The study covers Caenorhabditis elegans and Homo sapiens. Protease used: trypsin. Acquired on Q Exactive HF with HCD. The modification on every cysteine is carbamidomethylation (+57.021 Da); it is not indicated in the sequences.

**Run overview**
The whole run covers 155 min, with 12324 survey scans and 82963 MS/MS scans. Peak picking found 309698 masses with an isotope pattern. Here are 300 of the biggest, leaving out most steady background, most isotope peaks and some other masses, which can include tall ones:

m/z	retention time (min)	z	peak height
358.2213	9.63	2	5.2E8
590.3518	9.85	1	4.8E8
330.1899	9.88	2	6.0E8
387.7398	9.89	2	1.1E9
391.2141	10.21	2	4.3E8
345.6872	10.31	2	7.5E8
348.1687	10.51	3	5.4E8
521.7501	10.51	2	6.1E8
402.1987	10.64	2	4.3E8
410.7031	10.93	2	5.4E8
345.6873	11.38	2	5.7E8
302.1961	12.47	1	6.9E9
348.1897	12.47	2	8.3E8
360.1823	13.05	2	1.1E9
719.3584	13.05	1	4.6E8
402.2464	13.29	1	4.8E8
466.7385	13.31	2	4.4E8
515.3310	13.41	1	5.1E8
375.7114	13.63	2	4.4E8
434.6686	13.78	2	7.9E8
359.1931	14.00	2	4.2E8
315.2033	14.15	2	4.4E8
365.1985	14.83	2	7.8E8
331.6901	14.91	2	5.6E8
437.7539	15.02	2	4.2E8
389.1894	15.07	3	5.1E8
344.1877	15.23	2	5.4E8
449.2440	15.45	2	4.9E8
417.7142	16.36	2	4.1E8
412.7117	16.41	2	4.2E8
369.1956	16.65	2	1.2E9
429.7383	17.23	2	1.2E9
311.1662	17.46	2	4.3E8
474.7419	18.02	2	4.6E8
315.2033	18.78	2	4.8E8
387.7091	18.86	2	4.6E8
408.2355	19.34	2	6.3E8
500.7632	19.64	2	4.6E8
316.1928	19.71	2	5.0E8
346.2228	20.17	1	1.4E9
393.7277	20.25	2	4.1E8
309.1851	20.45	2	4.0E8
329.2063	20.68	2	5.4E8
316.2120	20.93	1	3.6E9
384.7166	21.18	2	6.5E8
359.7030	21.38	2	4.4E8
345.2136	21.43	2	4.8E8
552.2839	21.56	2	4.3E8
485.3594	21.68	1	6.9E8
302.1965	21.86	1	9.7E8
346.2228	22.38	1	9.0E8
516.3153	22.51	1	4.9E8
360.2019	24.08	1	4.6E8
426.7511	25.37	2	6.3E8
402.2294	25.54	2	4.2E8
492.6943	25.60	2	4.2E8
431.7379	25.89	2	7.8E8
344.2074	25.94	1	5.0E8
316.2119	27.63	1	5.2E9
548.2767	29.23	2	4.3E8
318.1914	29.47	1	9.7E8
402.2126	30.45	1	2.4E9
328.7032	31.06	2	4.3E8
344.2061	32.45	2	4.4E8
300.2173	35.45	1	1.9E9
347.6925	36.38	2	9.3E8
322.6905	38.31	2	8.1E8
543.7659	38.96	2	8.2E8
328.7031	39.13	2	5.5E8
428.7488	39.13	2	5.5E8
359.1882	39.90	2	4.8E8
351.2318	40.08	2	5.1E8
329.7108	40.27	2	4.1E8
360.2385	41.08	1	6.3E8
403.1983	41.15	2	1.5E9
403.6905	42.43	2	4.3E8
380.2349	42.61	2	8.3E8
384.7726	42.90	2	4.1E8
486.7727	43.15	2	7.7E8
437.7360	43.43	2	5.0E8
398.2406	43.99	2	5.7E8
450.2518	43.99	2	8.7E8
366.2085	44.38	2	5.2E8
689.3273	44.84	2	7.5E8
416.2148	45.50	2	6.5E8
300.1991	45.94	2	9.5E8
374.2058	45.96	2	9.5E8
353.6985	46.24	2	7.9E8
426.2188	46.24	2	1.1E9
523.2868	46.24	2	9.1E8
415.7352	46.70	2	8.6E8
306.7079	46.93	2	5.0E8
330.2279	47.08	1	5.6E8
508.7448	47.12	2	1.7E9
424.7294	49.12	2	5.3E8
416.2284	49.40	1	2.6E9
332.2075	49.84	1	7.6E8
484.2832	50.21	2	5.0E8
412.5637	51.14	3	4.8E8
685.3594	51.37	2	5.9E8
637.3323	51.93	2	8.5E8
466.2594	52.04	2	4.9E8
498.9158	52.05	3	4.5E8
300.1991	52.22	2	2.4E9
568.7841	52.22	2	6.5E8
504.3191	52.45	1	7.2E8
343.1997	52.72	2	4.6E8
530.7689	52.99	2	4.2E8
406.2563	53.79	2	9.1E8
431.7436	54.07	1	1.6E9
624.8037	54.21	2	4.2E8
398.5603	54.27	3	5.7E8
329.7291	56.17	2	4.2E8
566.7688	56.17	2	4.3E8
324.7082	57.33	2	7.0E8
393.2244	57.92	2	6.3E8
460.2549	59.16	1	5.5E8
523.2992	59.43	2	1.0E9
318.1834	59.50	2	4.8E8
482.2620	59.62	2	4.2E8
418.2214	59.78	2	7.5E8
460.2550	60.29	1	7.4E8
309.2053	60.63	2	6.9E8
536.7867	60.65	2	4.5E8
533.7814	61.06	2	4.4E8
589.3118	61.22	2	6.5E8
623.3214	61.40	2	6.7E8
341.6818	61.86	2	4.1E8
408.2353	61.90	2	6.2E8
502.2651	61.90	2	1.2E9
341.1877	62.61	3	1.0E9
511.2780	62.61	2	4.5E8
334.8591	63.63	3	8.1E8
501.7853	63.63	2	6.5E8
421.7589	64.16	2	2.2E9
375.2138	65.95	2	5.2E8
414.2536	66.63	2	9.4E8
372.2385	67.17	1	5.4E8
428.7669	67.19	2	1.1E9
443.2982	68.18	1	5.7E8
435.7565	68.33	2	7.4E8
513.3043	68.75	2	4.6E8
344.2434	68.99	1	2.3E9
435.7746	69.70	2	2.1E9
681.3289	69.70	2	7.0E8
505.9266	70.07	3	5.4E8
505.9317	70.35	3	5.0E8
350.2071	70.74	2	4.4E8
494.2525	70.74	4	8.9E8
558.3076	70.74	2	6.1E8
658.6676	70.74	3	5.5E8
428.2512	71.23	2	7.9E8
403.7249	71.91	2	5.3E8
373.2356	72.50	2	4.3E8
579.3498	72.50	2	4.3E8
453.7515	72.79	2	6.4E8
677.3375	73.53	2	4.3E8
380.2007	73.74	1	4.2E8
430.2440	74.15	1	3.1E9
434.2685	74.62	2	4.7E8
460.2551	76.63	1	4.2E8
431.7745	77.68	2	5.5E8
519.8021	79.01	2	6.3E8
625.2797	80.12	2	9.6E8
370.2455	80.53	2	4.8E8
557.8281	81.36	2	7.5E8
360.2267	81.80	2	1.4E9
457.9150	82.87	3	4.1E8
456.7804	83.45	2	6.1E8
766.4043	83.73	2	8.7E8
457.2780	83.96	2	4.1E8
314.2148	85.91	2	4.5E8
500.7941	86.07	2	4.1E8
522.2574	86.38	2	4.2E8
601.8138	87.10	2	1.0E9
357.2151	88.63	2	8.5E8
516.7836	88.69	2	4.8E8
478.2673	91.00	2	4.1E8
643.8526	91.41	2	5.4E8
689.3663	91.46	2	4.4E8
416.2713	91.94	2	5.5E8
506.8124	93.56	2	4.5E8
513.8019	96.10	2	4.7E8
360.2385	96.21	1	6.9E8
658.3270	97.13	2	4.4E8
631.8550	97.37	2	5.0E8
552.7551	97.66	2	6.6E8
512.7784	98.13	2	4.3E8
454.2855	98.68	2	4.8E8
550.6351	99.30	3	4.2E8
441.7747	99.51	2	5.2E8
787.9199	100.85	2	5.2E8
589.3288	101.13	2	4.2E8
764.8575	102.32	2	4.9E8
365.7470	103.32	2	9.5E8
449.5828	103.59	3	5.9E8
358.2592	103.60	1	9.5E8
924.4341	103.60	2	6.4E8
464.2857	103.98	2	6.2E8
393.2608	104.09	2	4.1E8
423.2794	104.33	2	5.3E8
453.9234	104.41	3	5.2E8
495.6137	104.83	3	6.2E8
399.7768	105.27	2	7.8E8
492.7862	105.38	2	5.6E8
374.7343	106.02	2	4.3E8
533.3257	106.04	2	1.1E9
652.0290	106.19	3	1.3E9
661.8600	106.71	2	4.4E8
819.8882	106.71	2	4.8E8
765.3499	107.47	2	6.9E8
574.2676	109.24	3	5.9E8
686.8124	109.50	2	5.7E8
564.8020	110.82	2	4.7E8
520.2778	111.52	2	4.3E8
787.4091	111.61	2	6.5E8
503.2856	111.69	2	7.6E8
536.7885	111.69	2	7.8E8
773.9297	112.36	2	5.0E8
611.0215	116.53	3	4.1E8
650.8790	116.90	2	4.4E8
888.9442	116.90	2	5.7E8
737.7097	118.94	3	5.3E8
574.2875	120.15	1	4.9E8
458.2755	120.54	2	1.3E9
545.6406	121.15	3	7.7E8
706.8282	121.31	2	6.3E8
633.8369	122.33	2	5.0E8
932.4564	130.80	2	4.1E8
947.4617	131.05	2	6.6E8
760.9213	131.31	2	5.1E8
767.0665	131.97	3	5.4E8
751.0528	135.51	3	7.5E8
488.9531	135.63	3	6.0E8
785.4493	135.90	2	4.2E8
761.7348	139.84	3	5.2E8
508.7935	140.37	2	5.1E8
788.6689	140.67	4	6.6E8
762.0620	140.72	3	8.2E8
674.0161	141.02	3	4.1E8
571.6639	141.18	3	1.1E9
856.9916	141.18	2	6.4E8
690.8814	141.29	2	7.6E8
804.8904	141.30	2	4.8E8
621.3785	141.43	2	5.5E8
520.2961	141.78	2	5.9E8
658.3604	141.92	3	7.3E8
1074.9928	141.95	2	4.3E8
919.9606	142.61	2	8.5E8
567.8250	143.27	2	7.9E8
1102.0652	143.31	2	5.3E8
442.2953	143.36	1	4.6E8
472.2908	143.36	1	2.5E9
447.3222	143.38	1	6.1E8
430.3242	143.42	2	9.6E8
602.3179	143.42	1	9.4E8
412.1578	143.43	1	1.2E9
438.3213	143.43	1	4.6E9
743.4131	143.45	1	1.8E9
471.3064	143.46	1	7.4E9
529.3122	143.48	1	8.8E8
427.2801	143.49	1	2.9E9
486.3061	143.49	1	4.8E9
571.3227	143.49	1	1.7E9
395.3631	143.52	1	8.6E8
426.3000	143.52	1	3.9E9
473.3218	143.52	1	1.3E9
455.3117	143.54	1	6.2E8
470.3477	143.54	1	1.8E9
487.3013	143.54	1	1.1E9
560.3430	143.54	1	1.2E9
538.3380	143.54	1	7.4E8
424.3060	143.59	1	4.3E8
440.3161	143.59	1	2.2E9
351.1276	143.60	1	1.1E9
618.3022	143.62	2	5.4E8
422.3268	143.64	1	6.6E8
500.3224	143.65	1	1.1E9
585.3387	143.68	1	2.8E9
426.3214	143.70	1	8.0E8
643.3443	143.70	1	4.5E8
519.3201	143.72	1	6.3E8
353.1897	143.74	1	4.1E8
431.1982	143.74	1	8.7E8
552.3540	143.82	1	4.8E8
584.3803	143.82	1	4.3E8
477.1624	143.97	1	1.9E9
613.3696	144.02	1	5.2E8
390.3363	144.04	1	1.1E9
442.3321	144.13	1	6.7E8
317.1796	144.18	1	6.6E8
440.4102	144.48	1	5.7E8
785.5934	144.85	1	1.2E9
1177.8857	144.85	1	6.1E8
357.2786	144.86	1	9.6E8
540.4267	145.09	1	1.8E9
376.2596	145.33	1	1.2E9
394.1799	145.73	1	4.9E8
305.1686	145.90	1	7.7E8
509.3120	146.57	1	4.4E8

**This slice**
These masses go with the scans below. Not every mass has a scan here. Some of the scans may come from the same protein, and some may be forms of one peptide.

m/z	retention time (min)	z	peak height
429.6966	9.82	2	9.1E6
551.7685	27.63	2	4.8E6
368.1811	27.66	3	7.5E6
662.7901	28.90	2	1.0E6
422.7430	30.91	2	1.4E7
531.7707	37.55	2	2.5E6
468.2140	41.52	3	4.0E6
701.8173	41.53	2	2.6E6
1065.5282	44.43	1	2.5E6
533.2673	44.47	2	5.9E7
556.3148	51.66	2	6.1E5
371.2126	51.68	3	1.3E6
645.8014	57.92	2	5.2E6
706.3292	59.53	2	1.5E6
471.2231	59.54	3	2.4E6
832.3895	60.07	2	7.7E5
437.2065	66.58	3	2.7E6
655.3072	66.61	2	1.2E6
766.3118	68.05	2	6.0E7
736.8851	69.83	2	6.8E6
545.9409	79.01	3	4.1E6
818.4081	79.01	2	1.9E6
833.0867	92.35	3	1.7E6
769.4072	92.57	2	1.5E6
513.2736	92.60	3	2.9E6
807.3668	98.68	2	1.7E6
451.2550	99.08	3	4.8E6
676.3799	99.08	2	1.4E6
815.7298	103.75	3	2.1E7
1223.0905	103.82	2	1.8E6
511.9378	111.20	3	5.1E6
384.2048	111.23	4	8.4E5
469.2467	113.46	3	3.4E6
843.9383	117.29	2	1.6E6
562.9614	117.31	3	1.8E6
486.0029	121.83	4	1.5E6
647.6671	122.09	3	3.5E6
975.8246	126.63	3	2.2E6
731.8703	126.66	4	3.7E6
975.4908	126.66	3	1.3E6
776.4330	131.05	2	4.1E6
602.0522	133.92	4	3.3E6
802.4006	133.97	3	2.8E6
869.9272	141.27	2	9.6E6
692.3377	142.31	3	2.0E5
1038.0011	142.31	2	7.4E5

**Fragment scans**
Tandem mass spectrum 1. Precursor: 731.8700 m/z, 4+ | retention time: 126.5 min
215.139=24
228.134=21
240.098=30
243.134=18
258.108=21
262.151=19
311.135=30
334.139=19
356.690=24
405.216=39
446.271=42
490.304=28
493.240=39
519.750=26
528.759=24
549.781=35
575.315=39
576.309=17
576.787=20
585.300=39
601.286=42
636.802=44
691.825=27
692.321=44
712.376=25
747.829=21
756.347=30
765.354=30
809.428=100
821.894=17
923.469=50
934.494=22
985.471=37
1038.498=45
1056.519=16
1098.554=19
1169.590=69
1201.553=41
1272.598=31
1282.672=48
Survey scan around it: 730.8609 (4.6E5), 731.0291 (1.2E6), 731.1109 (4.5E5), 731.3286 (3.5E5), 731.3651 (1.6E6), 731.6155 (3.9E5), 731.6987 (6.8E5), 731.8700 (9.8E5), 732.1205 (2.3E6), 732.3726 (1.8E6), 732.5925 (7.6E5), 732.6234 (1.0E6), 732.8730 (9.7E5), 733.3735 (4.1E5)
Assigned peaks:
262.151  y2
446.271  y4
575.315  y5
712.376  y6
356.690  y6++
809.428  y7
405.216  y7++
923.469  y8
1038.498  y9
519.750  y9++
1201.553  y10
601.286  y10++
1272.598  y11
636.802  y11++
765.354  y13++
821.894  y14++
228.134  b2
985.471  b8
493.240  b8++
1098.554  b9
549.781  b9++
1169.590  b10
585.300  b10++
1282.672  b11
691.825  y12-H2O++
692.321  y12-NH3++
756.347  y13-H2O++
576.787  b10-NH3++
215.139  int. EL-CO
240.098  int. EQ-H2O
243.134  int. EL
258.108  int. EQ
Candidate: LNQSQREELALIEQAYDNPHEALSR (0.99)
From: Pre-mRNA-splicing factor 8 homolog (prp-8, P34369)

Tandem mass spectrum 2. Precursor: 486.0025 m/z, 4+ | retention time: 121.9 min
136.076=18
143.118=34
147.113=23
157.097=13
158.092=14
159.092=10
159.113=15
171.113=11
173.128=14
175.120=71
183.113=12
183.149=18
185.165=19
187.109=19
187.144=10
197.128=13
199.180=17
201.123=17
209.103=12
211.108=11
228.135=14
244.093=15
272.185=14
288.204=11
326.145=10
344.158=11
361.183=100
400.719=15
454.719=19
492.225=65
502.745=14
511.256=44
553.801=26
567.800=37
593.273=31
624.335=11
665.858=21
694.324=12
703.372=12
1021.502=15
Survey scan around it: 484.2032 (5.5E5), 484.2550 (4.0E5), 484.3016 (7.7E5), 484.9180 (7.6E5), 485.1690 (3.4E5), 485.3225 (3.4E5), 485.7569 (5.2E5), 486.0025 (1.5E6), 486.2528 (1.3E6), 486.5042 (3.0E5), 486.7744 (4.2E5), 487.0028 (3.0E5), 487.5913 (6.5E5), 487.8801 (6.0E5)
Assigned peaks:
175.120  y1
361.183  y3
492.225  y4
593.273  y5
694.324  y6
228.135  b2
1021.502  b8
511.256  b8++
567.800  b9++
624.335  b10++
158.092  y1-NH3
344.158  y3-NH3
211.108  b2-NH3
502.745  b8-NH3++
665.858  b11-H2O++
244.093  int. NE
Candidate: LNEEHLRELLTTMGER (0.99)
From: Myosin regulatory light chain (mlc-4, Q09510)

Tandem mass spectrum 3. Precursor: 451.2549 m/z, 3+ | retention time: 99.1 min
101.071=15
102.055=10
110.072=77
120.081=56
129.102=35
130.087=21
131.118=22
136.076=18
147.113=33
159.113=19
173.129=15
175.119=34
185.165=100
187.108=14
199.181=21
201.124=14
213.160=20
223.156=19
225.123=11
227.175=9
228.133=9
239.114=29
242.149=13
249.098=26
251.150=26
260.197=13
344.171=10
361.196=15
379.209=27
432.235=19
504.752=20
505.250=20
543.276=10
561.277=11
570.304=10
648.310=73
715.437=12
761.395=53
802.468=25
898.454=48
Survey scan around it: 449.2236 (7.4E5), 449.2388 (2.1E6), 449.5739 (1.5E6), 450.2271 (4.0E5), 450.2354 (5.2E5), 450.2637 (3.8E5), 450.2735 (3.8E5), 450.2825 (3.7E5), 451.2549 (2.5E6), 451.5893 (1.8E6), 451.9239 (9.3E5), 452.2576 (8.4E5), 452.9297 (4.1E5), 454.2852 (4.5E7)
Assigned peaks:
175.119  y1
361.196  y2
432.235  y3
561.277  y4
648.310  y5
761.395  y6
898.454  y7
570.304  y9++
213.160  b2
344.171  y2-NH3
504.752  y8-H2O++
505.250  y8-NH3++
185.165  a2
173.129  int. LS-CO
199.181  int. IL-CO
201.124  int. LS
223.156  int. HL-CO
227.175  int. IL
242.149  int. LQ
251.150  int. HL
379.209  int. LQH
101.071  immonium Q
102.055  immonium E
110.072  immonium H
Candidate: VILQHLSEAWR (0.99)
From: Pre-mRNA-splicing factor 8 homolog (prp-8, P34369)

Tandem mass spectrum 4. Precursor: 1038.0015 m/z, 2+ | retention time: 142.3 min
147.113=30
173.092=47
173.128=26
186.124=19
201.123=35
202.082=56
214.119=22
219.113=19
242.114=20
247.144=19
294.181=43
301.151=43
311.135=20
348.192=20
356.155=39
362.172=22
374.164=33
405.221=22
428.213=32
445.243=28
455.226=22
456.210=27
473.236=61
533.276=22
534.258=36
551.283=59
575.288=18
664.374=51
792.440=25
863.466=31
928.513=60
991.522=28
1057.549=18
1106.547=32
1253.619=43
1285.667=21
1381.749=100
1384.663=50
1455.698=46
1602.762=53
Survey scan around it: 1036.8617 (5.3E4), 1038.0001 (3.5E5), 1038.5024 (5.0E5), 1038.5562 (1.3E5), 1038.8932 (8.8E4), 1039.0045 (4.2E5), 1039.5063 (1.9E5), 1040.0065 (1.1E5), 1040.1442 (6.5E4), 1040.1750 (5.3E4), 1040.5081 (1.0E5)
Assigned peaks:
147.113  y1
294.181  y2
551.283  y4
664.374  y5
863.466  y7
991.522  y8
1106.547  y9
1253.619  y10
1384.663  y11
1455.698  y12
1602.762  y13
173.092  b2
374.164  b4
473.236  b5
533.276  y4-H2O
534.258  y4-NH3
242.114  b3-H2O
356.155  b4-H2O
455.226  b5-H2O
456.210  b5-NH3
445.243  a5
186.124  int. NV-CO
202.082  int. SN
214.119  int. NV
219.113  int. FA
247.144  int. VF
301.151  int. SNV
Candidate: ATSNVFAMFDQAQIQEFK (0.99)
From: Myosin regulatory light chain (mlc-4, Q09510)

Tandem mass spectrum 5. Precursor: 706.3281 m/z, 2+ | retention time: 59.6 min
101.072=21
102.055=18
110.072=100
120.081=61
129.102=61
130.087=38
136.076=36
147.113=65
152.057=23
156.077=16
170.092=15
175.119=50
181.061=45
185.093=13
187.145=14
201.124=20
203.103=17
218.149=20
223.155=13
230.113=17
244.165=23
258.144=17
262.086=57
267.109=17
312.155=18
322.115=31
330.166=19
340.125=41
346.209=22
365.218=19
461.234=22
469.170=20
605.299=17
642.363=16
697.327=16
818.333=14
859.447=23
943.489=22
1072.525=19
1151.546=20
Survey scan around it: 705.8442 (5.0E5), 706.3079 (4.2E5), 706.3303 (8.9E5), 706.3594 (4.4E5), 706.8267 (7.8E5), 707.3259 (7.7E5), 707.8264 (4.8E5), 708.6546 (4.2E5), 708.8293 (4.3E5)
Assigned peaks:
147.113  y1
218.149  y2
365.218  y3
943.489  y8
1072.525  y9
605.299  y10++
340.125  b3
469.170  b4
818.333  b7
129.102  y1-H2O
130.087  y1-NH3
201.124  y2-NH3
322.115  b3-H2O
697.327  precursor-H2O++
230.113  int. TQ
267.109  int. HE
101.072  immonium Q
102.055  immonium E
110.072  immonium H
120.081  immonium F
136.076  immonium Y
Candidate: SDHESYVTQFAK (0.99)
From: Cytoplasmic FMR1-interacting protein homolog (gex-2, O44518)

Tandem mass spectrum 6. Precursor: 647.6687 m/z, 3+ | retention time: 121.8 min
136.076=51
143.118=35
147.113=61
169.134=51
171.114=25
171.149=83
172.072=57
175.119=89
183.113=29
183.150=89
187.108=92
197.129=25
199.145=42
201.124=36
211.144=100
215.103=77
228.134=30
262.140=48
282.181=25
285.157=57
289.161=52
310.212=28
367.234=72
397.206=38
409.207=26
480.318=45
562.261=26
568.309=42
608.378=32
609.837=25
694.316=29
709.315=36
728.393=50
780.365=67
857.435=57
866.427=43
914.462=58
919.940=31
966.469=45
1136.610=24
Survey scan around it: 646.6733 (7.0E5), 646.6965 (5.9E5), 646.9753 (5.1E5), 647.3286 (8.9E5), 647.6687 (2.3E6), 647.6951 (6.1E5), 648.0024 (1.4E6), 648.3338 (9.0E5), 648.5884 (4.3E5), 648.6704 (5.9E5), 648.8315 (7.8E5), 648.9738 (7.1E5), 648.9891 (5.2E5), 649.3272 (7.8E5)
The same neutral mass as scan 2, at another charge and at about the same time. Recurring here: scan 2's b2, y1 and y6.
Assigned peaks:
175.119  y1
694.316  y6
728.393  y12++
857.435  y14++
914.462  y15++
228.134  b2
Candidate: LNEEHLRELLTTMGER (0.90)
From: Myosin regulatory light chain (mlc-4, Q09510)

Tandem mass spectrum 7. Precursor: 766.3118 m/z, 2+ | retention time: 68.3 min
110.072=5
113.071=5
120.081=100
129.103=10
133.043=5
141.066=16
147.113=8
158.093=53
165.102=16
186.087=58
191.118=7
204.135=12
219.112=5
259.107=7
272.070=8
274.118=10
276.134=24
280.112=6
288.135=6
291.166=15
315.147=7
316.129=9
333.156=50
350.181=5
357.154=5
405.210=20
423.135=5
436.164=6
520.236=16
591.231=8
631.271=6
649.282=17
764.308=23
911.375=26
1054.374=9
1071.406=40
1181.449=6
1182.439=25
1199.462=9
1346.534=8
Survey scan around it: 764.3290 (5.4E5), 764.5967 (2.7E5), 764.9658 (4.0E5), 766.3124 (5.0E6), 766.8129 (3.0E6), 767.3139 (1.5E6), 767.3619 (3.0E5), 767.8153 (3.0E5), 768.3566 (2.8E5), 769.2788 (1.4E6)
Assigned peaks:
147.113  y1
204.135  y2
291.166  y3
405.210  y4
520.236  y5
649.282  y6
764.308  y7
911.375  y8
1071.406  y9
1199.462  y10
1346.534  y11
186.087  b2
333.156  b3
129.103  y1-H2O
631.271  y6-H2O
1054.374  y9-NH3
1181.449  y10-H2O
1182.439  y10-NH3
591.231  y10-H2O++
315.147  b3-H2O
316.129  b3-NH3
158.093  a2
191.118  int. AF-CO
219.112  int. AF
276.134  int. FQ
423.135  int. CFD
436.164  int. FQC
120.081  immonium F
133.043  immonium C(cam)
Candidate: NAFQCFDEDNSGK (0.99)
From: Myosin regulatory light chain (mlc-4, Q09510)

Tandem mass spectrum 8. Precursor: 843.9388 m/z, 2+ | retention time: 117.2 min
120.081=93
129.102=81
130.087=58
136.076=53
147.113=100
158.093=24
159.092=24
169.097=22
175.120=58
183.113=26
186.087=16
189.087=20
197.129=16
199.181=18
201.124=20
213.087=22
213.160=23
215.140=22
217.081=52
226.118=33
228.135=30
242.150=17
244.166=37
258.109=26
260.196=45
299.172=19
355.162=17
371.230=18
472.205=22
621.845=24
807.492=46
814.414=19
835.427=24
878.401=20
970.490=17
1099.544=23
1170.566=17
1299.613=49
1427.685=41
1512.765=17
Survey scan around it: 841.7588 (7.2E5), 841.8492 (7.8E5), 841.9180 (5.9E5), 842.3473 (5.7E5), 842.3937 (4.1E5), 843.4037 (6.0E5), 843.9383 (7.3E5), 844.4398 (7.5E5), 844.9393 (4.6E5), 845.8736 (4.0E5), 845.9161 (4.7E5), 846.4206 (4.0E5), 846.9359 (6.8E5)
Assigned peaks:
147.113  y1
260.196  y2
621.845  y10++
217.081  b2
970.490  b8
1099.544  b9
1170.566  b10
1299.613  b11
1427.685  b12
129.102  y1-H2O
130.087  y1-NH3
371.230  y3-NH3
189.087  a2
835.427  precursor-NH3++
Candidate: SELDQLRQEAEQLK (0.99)
From: Guanine nucleotide-binding protein subunit beta-1 (gpb-1, P17343) (or a close relative)

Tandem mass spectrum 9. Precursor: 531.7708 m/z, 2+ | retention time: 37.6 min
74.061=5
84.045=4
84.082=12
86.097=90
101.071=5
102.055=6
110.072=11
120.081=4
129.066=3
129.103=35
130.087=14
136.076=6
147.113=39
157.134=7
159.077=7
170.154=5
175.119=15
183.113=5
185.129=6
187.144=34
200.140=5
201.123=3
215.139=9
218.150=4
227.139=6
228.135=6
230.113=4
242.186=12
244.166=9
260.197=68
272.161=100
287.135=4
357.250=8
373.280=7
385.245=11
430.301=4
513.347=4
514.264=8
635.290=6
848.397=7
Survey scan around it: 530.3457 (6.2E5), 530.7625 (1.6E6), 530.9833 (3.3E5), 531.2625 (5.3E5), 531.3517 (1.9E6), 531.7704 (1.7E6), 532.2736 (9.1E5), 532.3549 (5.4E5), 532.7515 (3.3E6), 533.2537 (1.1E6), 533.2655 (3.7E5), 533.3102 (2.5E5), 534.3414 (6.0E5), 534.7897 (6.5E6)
Assigned peaks:
147.113  y1
635.290  y5
848.397  y7
215.139  b2
129.103  y1-H2O
130.087  y1-NH3
74.061  a1
187.144  a2
84.045  immonium E-H2O
84.082  immonium K-NH3
86.097  immonium L/I
102.055  immonium E
Candidate: TLNVTEEEK (0.35)
From: Tryptophan 2,3-dioxygenase (tdo-2, Q09474), if the peptide is right

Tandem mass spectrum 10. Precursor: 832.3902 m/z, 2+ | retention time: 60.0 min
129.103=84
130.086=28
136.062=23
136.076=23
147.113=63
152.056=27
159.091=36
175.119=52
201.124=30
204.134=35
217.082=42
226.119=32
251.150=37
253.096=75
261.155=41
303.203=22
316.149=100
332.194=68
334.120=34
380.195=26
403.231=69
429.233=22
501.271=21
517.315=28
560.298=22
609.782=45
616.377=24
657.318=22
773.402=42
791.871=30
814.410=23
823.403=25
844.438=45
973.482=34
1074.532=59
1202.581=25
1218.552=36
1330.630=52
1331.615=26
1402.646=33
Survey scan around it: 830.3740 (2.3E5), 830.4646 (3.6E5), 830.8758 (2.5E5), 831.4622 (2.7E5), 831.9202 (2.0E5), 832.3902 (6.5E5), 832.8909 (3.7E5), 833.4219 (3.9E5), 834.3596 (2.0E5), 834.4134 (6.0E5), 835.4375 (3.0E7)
Assigned peaks:
175.119  y1
560.298  y4
773.402  y7
844.438  y8
973.482  y9
1074.532  y10
1202.581  y11
1330.630  y12
334.120  b2
657.318  y12-NH3++
159.091  immonium W
Candidate: WM(ox)QQTEAGGVTHFR (0.99)
From: Pre-mRNA-splicing factor 8 homolog (prp-8, P34369)

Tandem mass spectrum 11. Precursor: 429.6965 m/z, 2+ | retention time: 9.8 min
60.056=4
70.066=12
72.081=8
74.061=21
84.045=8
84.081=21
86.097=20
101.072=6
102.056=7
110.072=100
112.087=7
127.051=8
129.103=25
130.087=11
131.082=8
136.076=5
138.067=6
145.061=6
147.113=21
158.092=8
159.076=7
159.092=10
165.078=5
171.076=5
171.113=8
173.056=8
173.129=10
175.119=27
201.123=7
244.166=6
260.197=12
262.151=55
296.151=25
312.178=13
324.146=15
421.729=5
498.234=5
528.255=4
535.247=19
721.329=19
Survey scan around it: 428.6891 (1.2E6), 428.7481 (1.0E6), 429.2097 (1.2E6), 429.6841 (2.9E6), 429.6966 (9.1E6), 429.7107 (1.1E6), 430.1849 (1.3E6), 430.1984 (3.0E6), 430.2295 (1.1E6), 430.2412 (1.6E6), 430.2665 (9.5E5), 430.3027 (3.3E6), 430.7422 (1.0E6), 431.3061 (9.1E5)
Assigned peaks:
175.119  y1
262.151  y2
535.247  y5
721.329  y6
324.146  b2
158.092  y1-NH3
296.151  a2
131.082  int. AS-CO
159.076  int. AS
110.072  immonium H
112.087  immonium R-NH3
159.092  immonium W
Candidate: HWASDSR (0.95)
From: Guanine nucleotide-binding protein subunit beta-1 (gpb-1, P17343)

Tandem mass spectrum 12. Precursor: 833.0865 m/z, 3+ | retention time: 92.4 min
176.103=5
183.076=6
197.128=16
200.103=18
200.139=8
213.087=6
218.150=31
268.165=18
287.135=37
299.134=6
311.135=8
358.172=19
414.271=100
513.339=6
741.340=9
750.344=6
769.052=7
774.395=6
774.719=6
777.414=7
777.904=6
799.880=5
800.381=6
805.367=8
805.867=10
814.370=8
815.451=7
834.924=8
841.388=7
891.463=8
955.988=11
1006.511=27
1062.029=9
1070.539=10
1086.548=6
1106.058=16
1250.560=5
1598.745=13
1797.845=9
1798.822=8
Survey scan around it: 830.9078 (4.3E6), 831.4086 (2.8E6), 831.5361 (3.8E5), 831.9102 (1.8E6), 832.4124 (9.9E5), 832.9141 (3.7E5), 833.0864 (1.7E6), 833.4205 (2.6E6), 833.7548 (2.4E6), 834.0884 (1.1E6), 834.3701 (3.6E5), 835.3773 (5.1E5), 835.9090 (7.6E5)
Assigned peaks:
218.150  y2
414.271  y4
513.339  y5
777.414  y14++
834.924  y15++
891.463  y16++
955.988  y17++
1006.511  y18++
1070.539  y19++
1106.058  y20++
287.135  b3
358.172  b4
841.388  b15++
200.139  y2-H2O
1062.029  y19-NH3++
197.128  int. VP
200.103  int. AQ
268.165  int. AVP
Candidate: SAQAQTELDESHRDIMTAVPVAK (0.99)
From: Dynein regulatory complex subunit 4 (CELE_Y18D10A.11, Q9XW20)

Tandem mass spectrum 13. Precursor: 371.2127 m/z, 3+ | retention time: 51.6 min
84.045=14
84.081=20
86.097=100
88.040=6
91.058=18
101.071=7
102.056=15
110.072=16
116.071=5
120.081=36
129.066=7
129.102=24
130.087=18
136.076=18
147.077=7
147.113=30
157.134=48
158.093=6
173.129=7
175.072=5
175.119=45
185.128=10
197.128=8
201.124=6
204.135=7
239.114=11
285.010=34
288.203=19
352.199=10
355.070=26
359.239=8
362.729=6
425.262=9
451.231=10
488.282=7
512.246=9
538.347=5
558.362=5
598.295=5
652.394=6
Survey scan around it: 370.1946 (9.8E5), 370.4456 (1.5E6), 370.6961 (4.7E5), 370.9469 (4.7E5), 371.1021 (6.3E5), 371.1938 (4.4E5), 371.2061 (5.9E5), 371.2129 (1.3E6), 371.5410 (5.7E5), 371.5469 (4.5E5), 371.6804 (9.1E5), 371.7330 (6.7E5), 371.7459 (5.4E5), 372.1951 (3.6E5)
Assigned peaks:
175.119  y1
288.203  y2
425.262  y3
538.347  y4
652.394  y5
185.128  b2
158.093  y1-NH3
157.134  a2
147.077  int. SS-CO
173.129  int. IS-CO
175.072  int. SS
201.124  int. IS
86.097  immonium L/I
110.072  immonium H
Candidate: AISSTNLHLR (0.99)
From: Pre-mRNA-splicing factor 8 homolog (prp-8, P34369)

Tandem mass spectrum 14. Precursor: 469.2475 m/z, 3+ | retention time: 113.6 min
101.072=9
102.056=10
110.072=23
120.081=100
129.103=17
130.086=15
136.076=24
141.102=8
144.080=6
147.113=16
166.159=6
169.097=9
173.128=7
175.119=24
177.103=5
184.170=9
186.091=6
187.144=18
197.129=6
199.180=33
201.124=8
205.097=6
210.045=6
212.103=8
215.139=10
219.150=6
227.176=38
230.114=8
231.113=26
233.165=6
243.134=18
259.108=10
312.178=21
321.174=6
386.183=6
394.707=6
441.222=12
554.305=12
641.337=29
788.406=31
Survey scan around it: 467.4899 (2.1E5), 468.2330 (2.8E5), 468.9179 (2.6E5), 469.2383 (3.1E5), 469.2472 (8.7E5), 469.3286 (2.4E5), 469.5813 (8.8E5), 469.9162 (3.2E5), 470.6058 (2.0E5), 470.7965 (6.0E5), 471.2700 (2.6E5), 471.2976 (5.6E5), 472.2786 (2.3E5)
Assigned peaks:
175.119  y1
312.178  y2
441.222  y3
554.305  y4
641.337  y5
321.174  y5++
788.406  y6
394.707  y6++
259.108  b2-NH3
386.183  b4-H2O
101.072  a1
173.128  int. SL-CO
177.103  int. FG-CO
187.144  int. TI-CO
197.129  int. TI-H2O
201.124  int. SL
205.097  int. FG
212.103  int. GAT-H2O
215.139  int. TI
230.114  int. GAT
243.134  int. LE
102.056  immonium E
110.072  immonium H
120.081  immonium F
Candidate: QFGATIFSLEHR (0.99)
From: Peptidase S28 (pcp-3, O02252)

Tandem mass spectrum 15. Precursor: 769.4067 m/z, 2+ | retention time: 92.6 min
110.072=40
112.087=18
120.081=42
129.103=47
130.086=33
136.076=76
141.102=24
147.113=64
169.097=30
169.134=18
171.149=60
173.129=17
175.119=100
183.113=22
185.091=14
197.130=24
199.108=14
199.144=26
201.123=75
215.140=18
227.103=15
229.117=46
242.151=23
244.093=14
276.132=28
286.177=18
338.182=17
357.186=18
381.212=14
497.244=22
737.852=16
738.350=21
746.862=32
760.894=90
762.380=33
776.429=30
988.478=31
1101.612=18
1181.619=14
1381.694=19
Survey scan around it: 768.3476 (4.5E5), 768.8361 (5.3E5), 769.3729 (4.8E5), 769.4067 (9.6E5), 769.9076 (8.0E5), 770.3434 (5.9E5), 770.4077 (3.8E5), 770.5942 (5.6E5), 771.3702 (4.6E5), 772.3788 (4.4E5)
Assigned peaks:
175.119  y1
338.182  y2
776.429  y6
1181.619  y9
1381.694  y11
357.186  b3
762.380  b6
988.478  b8
760.894  precursor-NH3++
112.087  immonium R-NH3
136.076  immonium Y
Candidate: RAEYLEPEIVYR (0.99)
From: dolichyl-phosphate beta-glucosyltransferase (algn-5, Q8WSL9)

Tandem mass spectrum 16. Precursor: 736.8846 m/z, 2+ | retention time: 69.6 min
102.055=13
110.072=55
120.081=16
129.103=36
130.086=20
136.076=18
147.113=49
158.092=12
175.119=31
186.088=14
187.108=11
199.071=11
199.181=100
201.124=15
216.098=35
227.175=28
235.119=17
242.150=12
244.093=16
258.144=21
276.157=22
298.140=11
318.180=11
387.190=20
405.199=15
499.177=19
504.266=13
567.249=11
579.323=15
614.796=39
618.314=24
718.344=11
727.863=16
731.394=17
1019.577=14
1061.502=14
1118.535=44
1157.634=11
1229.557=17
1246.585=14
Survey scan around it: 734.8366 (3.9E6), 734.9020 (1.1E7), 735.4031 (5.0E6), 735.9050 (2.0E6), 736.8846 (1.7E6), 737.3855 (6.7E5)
Assigned peaks:
147.113  y1
276.157  y2
405.199  y3
504.266  y4
618.314  y5
731.394  y6
1061.502  y9
1118.535  y10
1246.585  y11
227.175  b2
129.103  y1-H2O
130.086  y1-NH3
258.144  y2-H2O
387.190  y3-H2O
1229.557  y11-NH3
614.796  y11-H2O++
199.181  a2
158.092  int. QG-CO
186.088  int. QG
216.098  int. NE-CO
242.150  int. IQ
244.093  int. NE
102.055  immonium E
Candidate: LIQGSNELNVEEK (0.99)
From: Zwei Ig domain protein zig-4 (zig-4, G5ECB1)

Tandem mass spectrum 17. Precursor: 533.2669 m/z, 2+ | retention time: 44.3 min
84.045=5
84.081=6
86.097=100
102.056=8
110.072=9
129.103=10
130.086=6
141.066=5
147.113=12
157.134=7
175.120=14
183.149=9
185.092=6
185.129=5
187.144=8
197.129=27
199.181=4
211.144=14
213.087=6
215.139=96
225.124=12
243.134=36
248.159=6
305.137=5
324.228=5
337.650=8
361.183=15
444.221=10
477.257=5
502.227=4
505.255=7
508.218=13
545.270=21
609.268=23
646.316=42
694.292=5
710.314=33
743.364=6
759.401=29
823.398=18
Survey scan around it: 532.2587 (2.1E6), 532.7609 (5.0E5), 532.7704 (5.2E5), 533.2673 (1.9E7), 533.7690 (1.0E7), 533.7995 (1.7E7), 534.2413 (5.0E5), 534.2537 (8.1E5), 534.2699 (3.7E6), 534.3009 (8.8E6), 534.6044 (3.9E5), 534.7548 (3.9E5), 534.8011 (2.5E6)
Assigned peaks:
175.120  y1
361.183  y3
508.218  y4
609.268  y5
305.137  y5++
710.314  y6
823.398  y7
243.134  b2
444.221  y4-CH4SO
545.270  y5-CH4SO
646.316  y6-CH4SO
759.401  y7-CH4SO
225.124  b2-H2O
102.056  a1
215.139  a2
84.045  immonium E-H2O
86.097  immonium L/I
Candidate: ELLTTM(ox)GER (0.99)
From: Myosin regulatory light chain (mlc-4, Q09510)

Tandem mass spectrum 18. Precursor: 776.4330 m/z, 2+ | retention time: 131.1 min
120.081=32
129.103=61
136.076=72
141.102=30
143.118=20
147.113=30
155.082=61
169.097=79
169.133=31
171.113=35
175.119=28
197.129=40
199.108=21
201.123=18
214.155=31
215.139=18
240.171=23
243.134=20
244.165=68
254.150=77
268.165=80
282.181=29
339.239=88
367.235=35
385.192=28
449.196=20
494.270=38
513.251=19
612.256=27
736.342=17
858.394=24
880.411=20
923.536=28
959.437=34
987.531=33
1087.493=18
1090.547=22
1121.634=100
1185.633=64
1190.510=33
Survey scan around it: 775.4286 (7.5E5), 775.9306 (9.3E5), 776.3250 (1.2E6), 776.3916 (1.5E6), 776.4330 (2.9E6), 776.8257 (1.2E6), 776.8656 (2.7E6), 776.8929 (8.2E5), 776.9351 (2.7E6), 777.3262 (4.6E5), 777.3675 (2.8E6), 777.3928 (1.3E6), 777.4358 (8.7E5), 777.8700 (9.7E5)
Assigned peaks:
175.119  y1
987.531  y8
494.270  y8++
1185.633  y10
197.129  b2
254.150  b3
367.235  b4
923.536  y8-CH4SO
1121.634  y10-CH4SO
169.133  a2
339.239  a4
268.165  int. PGL
Candidate: VPGLPTPVENM(ox)ILR (0.90)
From: Pre-mRNA-splicing factor 8 homolog (prp-8, P34369)

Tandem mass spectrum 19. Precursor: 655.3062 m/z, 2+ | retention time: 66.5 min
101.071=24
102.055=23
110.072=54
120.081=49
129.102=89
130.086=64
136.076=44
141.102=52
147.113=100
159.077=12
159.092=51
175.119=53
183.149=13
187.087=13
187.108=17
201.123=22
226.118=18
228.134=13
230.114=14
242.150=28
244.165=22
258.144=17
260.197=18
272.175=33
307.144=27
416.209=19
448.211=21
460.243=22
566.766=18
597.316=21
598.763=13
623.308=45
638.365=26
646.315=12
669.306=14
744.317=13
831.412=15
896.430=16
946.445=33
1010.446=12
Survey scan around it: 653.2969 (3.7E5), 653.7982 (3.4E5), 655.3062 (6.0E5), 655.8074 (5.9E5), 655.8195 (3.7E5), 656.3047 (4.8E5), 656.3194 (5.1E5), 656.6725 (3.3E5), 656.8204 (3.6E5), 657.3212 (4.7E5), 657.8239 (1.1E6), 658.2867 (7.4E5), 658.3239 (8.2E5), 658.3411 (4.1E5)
Assigned peaks:
147.113  y1
307.144  y2
448.211  y7++
1010.446  y8
598.763  y9++
129.102  y1-H2O
130.086  y1-NH3
831.412  y7-CH4SO
416.209  y7-CH4SO++
946.445  y8-CH4SO
566.766  y9-CH4SO++
272.175  a2
623.308  precursor-CH4SO++
159.092  immonium W
Candidate: LWDIRDGM(ox)CK (0.98)
From: Guanine nucleotide-binding protein subunit beta-1 (gpb-1, P17343)

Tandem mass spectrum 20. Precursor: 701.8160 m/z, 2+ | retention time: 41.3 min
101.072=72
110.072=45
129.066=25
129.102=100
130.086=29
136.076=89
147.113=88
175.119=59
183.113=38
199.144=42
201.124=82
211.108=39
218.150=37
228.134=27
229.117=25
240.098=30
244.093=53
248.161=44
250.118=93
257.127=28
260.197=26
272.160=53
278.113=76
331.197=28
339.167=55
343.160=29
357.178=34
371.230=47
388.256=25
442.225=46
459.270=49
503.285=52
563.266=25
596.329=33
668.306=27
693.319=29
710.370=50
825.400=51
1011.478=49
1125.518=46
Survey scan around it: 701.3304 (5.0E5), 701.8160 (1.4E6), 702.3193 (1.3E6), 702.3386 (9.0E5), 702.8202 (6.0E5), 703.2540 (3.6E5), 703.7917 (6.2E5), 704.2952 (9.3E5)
Assigned peaks:
175.119  y1
459.270  y4
596.329  y5
710.370  y6
825.400  y7
1011.478  y8
1125.518  y9
563.266  y9++
278.113  b2
250.118  a2
101.072  immonium Q
110.072  immonium H
136.076  immonium Y
Candidate: NYNWDNHGQVR (0.99)
From: CX domain-containing protein (pqn-83, Q9U2K1)

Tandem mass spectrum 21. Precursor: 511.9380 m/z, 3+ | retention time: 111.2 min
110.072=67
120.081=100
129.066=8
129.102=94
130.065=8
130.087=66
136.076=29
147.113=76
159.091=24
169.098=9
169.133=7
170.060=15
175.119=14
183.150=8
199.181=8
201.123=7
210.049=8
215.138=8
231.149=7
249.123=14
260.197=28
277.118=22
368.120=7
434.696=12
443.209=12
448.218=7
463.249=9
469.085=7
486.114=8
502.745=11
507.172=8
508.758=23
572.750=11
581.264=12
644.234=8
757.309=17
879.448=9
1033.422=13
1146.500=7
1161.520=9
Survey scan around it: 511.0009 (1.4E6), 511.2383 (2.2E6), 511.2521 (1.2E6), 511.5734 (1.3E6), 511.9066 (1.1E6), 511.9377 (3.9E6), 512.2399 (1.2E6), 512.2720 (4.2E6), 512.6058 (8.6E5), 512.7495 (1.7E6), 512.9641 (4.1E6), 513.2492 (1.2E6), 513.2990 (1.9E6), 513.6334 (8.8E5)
Assigned peaks:
147.113  y1
260.197  y2
879.448  y7
508.758  y8++
443.209  b7++
1161.520  b9
581.264  b9++
129.102  y1-H2O
130.087  y1-NH3
434.696  b7-NH3++
572.750  b9-NH3++
249.123  int. FE-CO
277.118  int. FE
368.120  int. HDD
507.172  int. DDFE
110.072  immonium H
120.081  immonium F
Candidate: KFEIHDDFEILK (0.99)
From: Transcription factor dpl-1 (dpl-1, Q22703)

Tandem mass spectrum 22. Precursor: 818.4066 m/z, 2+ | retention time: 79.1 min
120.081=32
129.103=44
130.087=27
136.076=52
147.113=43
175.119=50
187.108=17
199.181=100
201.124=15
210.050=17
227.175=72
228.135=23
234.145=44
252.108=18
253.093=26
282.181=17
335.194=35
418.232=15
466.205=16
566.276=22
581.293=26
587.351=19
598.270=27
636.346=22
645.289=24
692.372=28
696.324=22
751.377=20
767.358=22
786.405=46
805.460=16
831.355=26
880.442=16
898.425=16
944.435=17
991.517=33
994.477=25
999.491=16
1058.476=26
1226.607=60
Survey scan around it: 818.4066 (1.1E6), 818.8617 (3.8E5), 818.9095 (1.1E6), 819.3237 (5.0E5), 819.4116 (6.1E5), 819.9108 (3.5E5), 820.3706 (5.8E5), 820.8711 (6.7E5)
Assigned peaks:
147.113  y1
234.145  y2
335.194  y3
645.289  y5
831.355  y7
944.435  y8
1058.476  y9
598.270  y10++
227.175  b2
692.372  b6
805.460  b7
991.517  b9
129.103  y1-H2O
130.087  y1-NH3
418.232  y4-CH4SO
581.293  y5-CH4SO
767.358  y7-CH4SO
880.442  y8-CH4SO
994.477  y9-CH4SO
566.276  y10-CH4SO++
696.324  y12-H2O++
199.181  a2
786.405  precursor-CH4SO++
228.135  int. NI
252.108  int. HN
253.093  int. DH
466.205  int. VDHN
136.076  immonium Y
Candidate: LIVDHNIADYM(ox)TSK (0.99)
From: Pre-mRNA-splicing factor 8 homolog (prp-8, P34369)

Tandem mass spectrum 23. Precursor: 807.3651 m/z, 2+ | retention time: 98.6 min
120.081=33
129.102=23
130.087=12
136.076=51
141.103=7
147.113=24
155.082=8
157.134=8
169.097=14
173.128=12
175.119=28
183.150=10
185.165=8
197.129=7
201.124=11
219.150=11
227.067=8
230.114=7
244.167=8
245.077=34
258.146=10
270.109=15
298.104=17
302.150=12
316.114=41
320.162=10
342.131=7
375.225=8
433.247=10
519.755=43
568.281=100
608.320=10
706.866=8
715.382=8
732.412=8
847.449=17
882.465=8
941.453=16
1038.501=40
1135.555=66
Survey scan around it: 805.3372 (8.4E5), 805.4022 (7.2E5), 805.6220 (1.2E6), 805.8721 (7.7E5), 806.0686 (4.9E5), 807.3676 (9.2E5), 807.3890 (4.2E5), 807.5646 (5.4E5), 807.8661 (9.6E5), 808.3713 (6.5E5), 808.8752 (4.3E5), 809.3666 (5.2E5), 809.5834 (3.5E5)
Assigned peaks:
175.119  y1
608.320  y5
941.453  y8
1038.501  y9
519.755  y9++
1135.555  y10
568.281  y10++
245.077  b2
316.114  b3
227.067  b2-H2O
298.104  b3-H2O
155.082  int. PG
302.150  int. PGF
120.081  immonium F
136.076  immonium Y
Candidate: EDAYPPGFEQGTFR (0.99)
From: Peptidase S28 (pcp-3, O02252)

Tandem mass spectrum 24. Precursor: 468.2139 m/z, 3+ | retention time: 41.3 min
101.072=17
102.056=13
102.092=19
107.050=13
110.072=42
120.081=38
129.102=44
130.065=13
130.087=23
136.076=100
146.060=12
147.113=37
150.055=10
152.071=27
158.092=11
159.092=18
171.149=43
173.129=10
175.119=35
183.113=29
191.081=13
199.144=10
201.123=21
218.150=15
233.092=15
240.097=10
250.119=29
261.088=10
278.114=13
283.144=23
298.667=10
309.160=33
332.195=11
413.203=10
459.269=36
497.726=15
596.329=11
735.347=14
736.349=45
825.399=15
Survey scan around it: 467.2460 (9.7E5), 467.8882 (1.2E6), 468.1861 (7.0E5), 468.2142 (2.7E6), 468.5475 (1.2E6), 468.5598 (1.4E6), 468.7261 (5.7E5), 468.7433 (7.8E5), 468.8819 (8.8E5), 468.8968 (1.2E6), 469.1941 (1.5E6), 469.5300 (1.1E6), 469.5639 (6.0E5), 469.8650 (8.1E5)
The same neutral mass as scan 20, at another charge and at about the same time. Shared peaks include that scan's b2, y1, y4, y5 and y7.
Assigned peaks:
175.119  y1
459.269  y4
596.329  y5
298.667  y5++
825.399  y7
413.203  y7++
278.114  b2
158.092  y1-NH3
497.726  y8-NH3++
261.088  b2-NH3
250.119  a2
101.072  immonium Q
110.072  immonium H
136.076  immonium Y
159.092  immonium W
Candidate: NYNWDNHGQVR (0.99)
From: CX domain-containing protein (pqn-83, Q9U2K1)

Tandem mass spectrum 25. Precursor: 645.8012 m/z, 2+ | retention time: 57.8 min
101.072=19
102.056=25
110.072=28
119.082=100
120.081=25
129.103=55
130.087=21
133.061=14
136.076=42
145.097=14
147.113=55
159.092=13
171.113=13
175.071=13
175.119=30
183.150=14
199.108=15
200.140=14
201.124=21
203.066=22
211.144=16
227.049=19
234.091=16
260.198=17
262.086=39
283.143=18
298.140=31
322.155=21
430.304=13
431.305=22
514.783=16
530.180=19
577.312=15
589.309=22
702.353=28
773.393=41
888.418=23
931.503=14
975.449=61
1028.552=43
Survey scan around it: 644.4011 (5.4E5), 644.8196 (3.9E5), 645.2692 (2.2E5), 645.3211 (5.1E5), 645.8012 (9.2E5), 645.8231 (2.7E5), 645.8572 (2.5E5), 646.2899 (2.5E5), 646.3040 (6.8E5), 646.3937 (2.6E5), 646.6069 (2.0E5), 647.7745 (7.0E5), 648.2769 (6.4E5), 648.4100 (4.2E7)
Assigned peaks:
175.119  y1
702.353  y6
773.393  y7
888.418  y8
975.449  y9
203.066  b2
298.140  b3-H2O
175.071  a2
102.056  immonium E
Candidate: DSISDAGNELNR (0.99)
From: Cytoplasmic FMR1-interacting protein homolog (gex-2, O44518)

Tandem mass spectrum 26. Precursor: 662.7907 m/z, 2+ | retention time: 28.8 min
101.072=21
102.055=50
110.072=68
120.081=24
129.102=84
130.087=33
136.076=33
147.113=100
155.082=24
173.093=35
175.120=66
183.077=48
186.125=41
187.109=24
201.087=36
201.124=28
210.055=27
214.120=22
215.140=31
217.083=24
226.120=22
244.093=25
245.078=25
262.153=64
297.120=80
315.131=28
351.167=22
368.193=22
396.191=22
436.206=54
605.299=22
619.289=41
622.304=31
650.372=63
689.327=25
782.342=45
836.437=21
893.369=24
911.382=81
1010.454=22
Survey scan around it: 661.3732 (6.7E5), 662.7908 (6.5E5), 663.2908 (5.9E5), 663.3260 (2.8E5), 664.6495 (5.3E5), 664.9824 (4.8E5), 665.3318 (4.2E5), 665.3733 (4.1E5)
Assigned peaks:
147.113  y1
436.206  y4
622.304  y6
782.342  y7
911.382  y8
1010.454  y9
201.087  b2
315.131  b3
129.102  y1-H2O
130.087  y1-NH3
893.369  y8-H2O
183.077  b2-H2O
297.120  b3-H2O
396.191  b4-H2O
102.055  a1
173.093  a2
186.125  int. NV-CO
187.109  int. SV
214.120  int. NV
Candidate: EANVECSVSSDK (0.99)
From: Transcription factor dpl-1 (dpl-1, Q22703)

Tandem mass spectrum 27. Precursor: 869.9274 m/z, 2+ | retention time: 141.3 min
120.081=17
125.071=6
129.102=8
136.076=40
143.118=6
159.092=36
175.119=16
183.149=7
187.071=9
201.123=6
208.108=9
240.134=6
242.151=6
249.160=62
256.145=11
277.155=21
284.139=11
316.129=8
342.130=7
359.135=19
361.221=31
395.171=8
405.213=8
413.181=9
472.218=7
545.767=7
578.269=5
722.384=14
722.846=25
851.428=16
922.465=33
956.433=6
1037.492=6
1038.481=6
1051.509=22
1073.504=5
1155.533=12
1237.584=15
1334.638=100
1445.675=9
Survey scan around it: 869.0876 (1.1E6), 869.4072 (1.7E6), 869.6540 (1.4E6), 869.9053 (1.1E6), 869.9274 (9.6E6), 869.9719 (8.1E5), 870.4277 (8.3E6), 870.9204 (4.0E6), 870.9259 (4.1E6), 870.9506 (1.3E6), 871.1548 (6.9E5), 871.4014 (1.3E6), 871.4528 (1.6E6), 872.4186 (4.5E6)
Assigned peaks:
175.119  y1
361.221  y3
722.384  y6
851.428  y7
922.465  y8
1051.509  y9
1237.584  y10
1334.638  y11
277.155  b2
405.213  b3
1445.675  y12-NH3
722.846  y12-H2O++
249.160  a2
242.151  int. IQ
256.145  int. PW-CO
284.139  int. PW
316.129  int. WE
395.171  int. PWE-H2O
413.181  int. PWE
120.081  immonium F
136.076  immonium Y
159.092  immonium W
Candidate: YIQPWEAEFVDSVR (0.99)
From: Pre-mRNA-splicing factor 8 homolog (prp-8, P34369)
Probable second peptide in the scan: DGWLIGAAATFDSSSNK/2 at m/z 870.42, with b3 359.135, b4 472.218, y9 956.433, y12 1155.533

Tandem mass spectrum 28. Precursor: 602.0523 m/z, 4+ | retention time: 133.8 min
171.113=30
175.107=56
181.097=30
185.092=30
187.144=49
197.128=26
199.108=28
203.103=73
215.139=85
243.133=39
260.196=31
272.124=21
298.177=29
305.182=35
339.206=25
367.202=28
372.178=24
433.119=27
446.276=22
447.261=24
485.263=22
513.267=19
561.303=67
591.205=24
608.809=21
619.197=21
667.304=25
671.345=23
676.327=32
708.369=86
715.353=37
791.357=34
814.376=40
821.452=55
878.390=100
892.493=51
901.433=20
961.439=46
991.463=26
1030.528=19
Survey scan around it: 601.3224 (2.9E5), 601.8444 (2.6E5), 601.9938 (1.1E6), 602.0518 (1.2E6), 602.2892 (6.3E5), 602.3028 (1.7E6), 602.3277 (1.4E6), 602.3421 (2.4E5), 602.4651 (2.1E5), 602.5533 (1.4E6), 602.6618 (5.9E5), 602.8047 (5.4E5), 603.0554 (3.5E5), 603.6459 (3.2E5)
Assigned peaks:
260.196  y2
446.276  y3
561.303  y4
676.327  y5
791.357  y6
878.390  y7
203.103  b2
1030.528  b9
608.809  b10++
185.092  b2-H2O
298.177  b3-H2O
175.107  a2
372.178  int. PHH
433.119  int. SDDD
485.263  int. PHHI
671.345  int. PHHIW
Candidate: TTITEPHHIWPTLSDDDWIK (0.99)
From: Pre-mRNA-splicing factor 8 homolog (prp-8, P34369)

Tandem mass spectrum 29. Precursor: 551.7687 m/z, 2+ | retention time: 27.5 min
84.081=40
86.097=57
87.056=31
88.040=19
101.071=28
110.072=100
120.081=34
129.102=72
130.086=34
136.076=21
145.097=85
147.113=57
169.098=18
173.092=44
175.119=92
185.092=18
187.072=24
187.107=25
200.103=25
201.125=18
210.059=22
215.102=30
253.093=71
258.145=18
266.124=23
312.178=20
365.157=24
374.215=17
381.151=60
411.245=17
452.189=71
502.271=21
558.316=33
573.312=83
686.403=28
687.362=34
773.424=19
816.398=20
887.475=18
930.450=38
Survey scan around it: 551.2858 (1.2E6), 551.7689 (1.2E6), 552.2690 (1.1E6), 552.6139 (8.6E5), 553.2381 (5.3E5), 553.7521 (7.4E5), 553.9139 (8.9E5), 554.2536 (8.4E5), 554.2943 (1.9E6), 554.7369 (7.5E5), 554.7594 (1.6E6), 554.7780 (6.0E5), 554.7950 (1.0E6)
Assigned peaks:
175.119  y1
312.178  y2
411.245  y3
558.316  y4
687.362  y5
816.398  y6
930.450  y7
173.092  b2
145.097  a2
87.056  immonium N
110.072  immonium H
120.081  immonium F
Candidate: TANEEFVHR (0.99)
From: Pre-mRNA-splicing factor 8 homolog (prp-8, P34369)

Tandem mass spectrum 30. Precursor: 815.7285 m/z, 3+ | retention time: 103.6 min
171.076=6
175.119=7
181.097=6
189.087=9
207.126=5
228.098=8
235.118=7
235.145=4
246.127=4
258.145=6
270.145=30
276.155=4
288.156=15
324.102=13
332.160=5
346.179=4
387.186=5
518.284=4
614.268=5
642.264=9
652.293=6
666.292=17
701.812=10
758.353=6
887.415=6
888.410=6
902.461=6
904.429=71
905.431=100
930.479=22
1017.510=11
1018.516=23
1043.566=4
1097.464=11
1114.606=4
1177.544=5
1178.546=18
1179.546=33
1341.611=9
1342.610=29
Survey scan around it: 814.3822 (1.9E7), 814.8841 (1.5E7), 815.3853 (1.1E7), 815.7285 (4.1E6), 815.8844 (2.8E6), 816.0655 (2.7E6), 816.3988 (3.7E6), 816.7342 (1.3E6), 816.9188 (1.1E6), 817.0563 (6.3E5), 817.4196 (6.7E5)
Assigned peaks:
276.155  y2
518.284  y4
930.479  y8
1043.566  y9
1114.606  y10
902.461  y16++
228.098  b2
642.264  b6
1097.464  b10
666.292  b12++
701.812  b13++
758.353  b14++
258.145  y2-H2O
387.186  y3-H2O
614.268  a6
Candidate: (ac)-ANYGGHPQTEPHAIPDSILEEK (0.90)
From: Pre-mRNA-splicing factor 8 homolog (prp-8, P34369)
Probable second peptide in the scan: TSVYCLPSSNSWAR/2 at m/z 814.38, with y1 175.119, b2 189.087, b3 288.156, y8 904.429, y9 1017.510, y10 1177.544

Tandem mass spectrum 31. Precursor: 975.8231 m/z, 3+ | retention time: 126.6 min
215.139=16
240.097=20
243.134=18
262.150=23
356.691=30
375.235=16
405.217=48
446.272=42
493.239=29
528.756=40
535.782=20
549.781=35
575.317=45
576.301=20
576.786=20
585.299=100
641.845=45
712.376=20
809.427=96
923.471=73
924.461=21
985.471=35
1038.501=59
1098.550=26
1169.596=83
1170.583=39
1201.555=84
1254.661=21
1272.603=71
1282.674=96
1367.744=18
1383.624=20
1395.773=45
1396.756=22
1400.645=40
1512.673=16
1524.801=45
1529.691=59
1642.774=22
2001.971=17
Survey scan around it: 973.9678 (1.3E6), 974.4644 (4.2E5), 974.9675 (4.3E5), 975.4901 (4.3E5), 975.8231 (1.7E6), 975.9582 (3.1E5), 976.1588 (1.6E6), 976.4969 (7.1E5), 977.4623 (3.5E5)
Assigned peaks:
262.150  y2
375.235  y3
446.272  y4
575.317  y5
712.376  y6
356.691  y6++
809.427  y7
405.217  y7++
923.471  y8
1038.501  y9
1201.555  y10
1272.603  y11
1400.645  y12
1529.691  y13
1642.774  y14
985.471  b8
493.239  b8++
1098.550  b9
549.781  b9++
1169.596  b10
585.299  b10++
1282.674  b11
641.845  b11++
1395.773  b12
1524.801  b13
2001.971  b17
1383.624  y12-NH3
1512.673  y13-NH3
576.301  b10-H2O++
576.786  b10-NH3++
215.139  int. EL-CO
243.134  int. EL
Candidate: LNQSQREELALIEQAYDNPHEALSR as its M+1 isotope (0.99)
From: Pre-mRNA-splicing factor 8 homolog (prp-8, P34369)

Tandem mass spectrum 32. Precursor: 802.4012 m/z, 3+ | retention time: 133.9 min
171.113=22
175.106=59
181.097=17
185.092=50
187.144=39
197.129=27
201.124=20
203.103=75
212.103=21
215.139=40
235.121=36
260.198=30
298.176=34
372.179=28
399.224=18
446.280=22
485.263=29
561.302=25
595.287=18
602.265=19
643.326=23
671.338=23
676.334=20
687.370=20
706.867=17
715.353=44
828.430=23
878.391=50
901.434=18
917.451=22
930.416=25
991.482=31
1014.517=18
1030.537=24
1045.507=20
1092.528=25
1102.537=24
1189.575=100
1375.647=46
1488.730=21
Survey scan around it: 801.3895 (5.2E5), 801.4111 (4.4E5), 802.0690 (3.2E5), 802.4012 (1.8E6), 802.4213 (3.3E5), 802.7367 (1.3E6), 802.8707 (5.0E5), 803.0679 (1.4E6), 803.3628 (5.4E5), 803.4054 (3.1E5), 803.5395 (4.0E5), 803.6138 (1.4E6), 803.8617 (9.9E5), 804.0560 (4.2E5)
Same neutral mass as scan 28, at another charge and at about the same time. The peaks in common include scan 28's b2, b9, y2, y3, y4, y5 and y7.
Assigned peaks:
260.198  y2
446.280  y3
561.302  y4
676.334  y5
878.391  y7
991.482  y8
1092.528  y9
1189.575  y10
595.287  y10++
1375.647  y11
1488.730  y12
1045.507  y17++
203.103  b2
643.326  b6
917.451  b8
1030.537  b9
185.092  b2-H2O
298.176  b3-H2O
399.224  b4-H2O
175.106  a2
187.144  int. TI-CO
197.129  int. TI-H2O
201.124  int. LS
215.139  int. TI
235.121  int. PH
372.179  int. PHH
485.263  int. PHHI
671.338  int. PHHIW
Candidate: TTITEPHHIWPTLSDDDWIK (0.99)
From: Pre-mRNA-splicing factor 8 homolog (prp-8, P34369)

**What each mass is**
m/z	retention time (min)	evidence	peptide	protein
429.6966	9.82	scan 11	HWASDSR	gpb-1
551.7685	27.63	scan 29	TANEEFVHR	prp-8
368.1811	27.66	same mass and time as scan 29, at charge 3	TANEEFVHR	prp-8
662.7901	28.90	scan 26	EANVECSVSSDK	dpl-1
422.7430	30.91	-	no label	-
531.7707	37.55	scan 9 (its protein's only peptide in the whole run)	TLNVTEEEK (only a guess)	tdo-2, if the peptide is right (rests on one peptide)
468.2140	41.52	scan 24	NYNWDNHGQVR	pqn-83
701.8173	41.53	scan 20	NYNWDNHGQVR	pqn-83
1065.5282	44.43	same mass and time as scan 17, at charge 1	ELLTTM(ox)GER	mlc-4
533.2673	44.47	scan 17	ELLTTM(ox)GER	mlc-4
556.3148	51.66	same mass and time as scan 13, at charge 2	AISSTNLHLR	prp-8
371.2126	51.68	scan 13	AISSTNLHLR	prp-8
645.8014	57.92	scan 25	DSISDAGNELNR	gex-2
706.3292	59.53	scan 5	SDHESYVTQFAK	gex-2
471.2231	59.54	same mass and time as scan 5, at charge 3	SDHESYVTQFAK	gex-2
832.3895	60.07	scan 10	WM(ox)QQTEAGGVTHFR	prp-8
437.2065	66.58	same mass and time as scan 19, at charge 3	LWDIRDGM(ox)CK	gpb-1
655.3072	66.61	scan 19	LWDIRDGM(ox)CK	gpb-1
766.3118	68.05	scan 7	NAFQCFDEDNSGK	mlc-4
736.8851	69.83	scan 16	LIQGSNELNVEEK	zig-4
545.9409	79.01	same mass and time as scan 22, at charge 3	LIVDHNIADYM(ox)TSK	prp-8
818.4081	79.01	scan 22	LIVDHNIADYM(ox)TSK	prp-8
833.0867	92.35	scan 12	SAQAQTELDESHRDIMTAVPVAK	Dynein regulatory complex subunit 4 (Q9XW20)
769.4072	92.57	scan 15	RAEYLEPEIVYR	algn-5
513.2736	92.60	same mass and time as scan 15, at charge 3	RAEYLEPEIVYR	algn-5
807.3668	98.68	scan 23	EDAYPPGFEQGTFR	pcp-3
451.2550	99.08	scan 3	VILQHLSEAWR	prp-8
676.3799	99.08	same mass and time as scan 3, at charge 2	VILQHLSEAWR	prp-8
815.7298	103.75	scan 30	(ac)-ANYGGHPQTEPHAIPDSILEEK	prp-8
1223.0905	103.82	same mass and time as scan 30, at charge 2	(ac)-ANYGGHPQTEPHAIPDSILEEK	prp-8
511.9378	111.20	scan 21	KFEIHDDFEILK	dpl-1
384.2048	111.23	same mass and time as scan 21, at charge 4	KFEIHDDFEILK	dpl-1
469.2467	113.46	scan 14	QFGATIFSLEHR	pcp-3
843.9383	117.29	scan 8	SELDQLRQEAEQLK	gpb-1 (or a close relative)
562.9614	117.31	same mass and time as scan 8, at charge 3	SELDQLRQEAEQLK	gpb-1 (or a close relative)
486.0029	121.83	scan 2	LNEEHLRELLTTMGER	mlc-4
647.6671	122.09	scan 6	LNEEHLRELLTTMGER	mlc-4
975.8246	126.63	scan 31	LNQSQREELALIEQAYDNPHEALSR as its M+1 isotope	prp-8
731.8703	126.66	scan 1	LNQSQREELALIEQAYDNPHEALSR	prp-8
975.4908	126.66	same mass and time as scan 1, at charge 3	LNQSQREELALIEQAYDNPHEALSR	prp-8
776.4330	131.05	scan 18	VPGLPTPVENM(ox)ILR	prp-8
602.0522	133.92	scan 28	TTITEPHHIWPTLSDDDWIK	prp-8
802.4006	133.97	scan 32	TTITEPHHIWPTLSDDDWIK	prp-8
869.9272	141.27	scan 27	YIQPWEAEFVDSVR	prp-8
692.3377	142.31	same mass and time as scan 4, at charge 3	ATSNVFAMFDQAQIQEFK	mlc-4
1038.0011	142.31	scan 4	ATSNVFAMFDQAQIQEFK	mlc-4

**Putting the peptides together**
- Scans 1, 3, 10, 13, 18, 22, 27, 28, 29, 30, 31 and 32: 10 peptides of Pre-mRNA-splicing factor 8 homolog (prp-8, P34369). These scans cover residues 2-23, 700-710, 720-733, 848-872, 991-1004, 1194-1202, 1334-1347, 1364-1377, 1952-1971 and 2070-2079 of its 2329 residues.
- Scans 2, 4, 6, 7 and 17: 4 peptides of Myosin regulatory light chain (mlc-4, Q09510). These scans cover residues 16-33 and 105-133 of its 172 residues.
- Scans 5 and 25: 2 peptides of Cytoplasmic FMR1-interacting protein homolog (gex-2, O44518). These scans cover residues 353-364 and 510-521 of its 1262 residues.
- Scans 8, 11 and 19: 3 peptides of Guanine nucleotide-binding protein subunit beta-1 (gpb-1, P17343). These scans cover residues 2-15, 62-68 and 210-219 of its 340 residues. 1 of the peptides could also come from a close relative.
- Scans 14 and 23: 2 peptides of Peptidase S28 (pcp-3, O02252). These scans cover residues 108-119 and 569-582 of its 1080 residues.
- Scans 21 and 26: 2 peptides of Transcription factor dpl-1 (dpl-1, Q22703). These scans cover residues 227-238 and 248-259 of its 598 residues.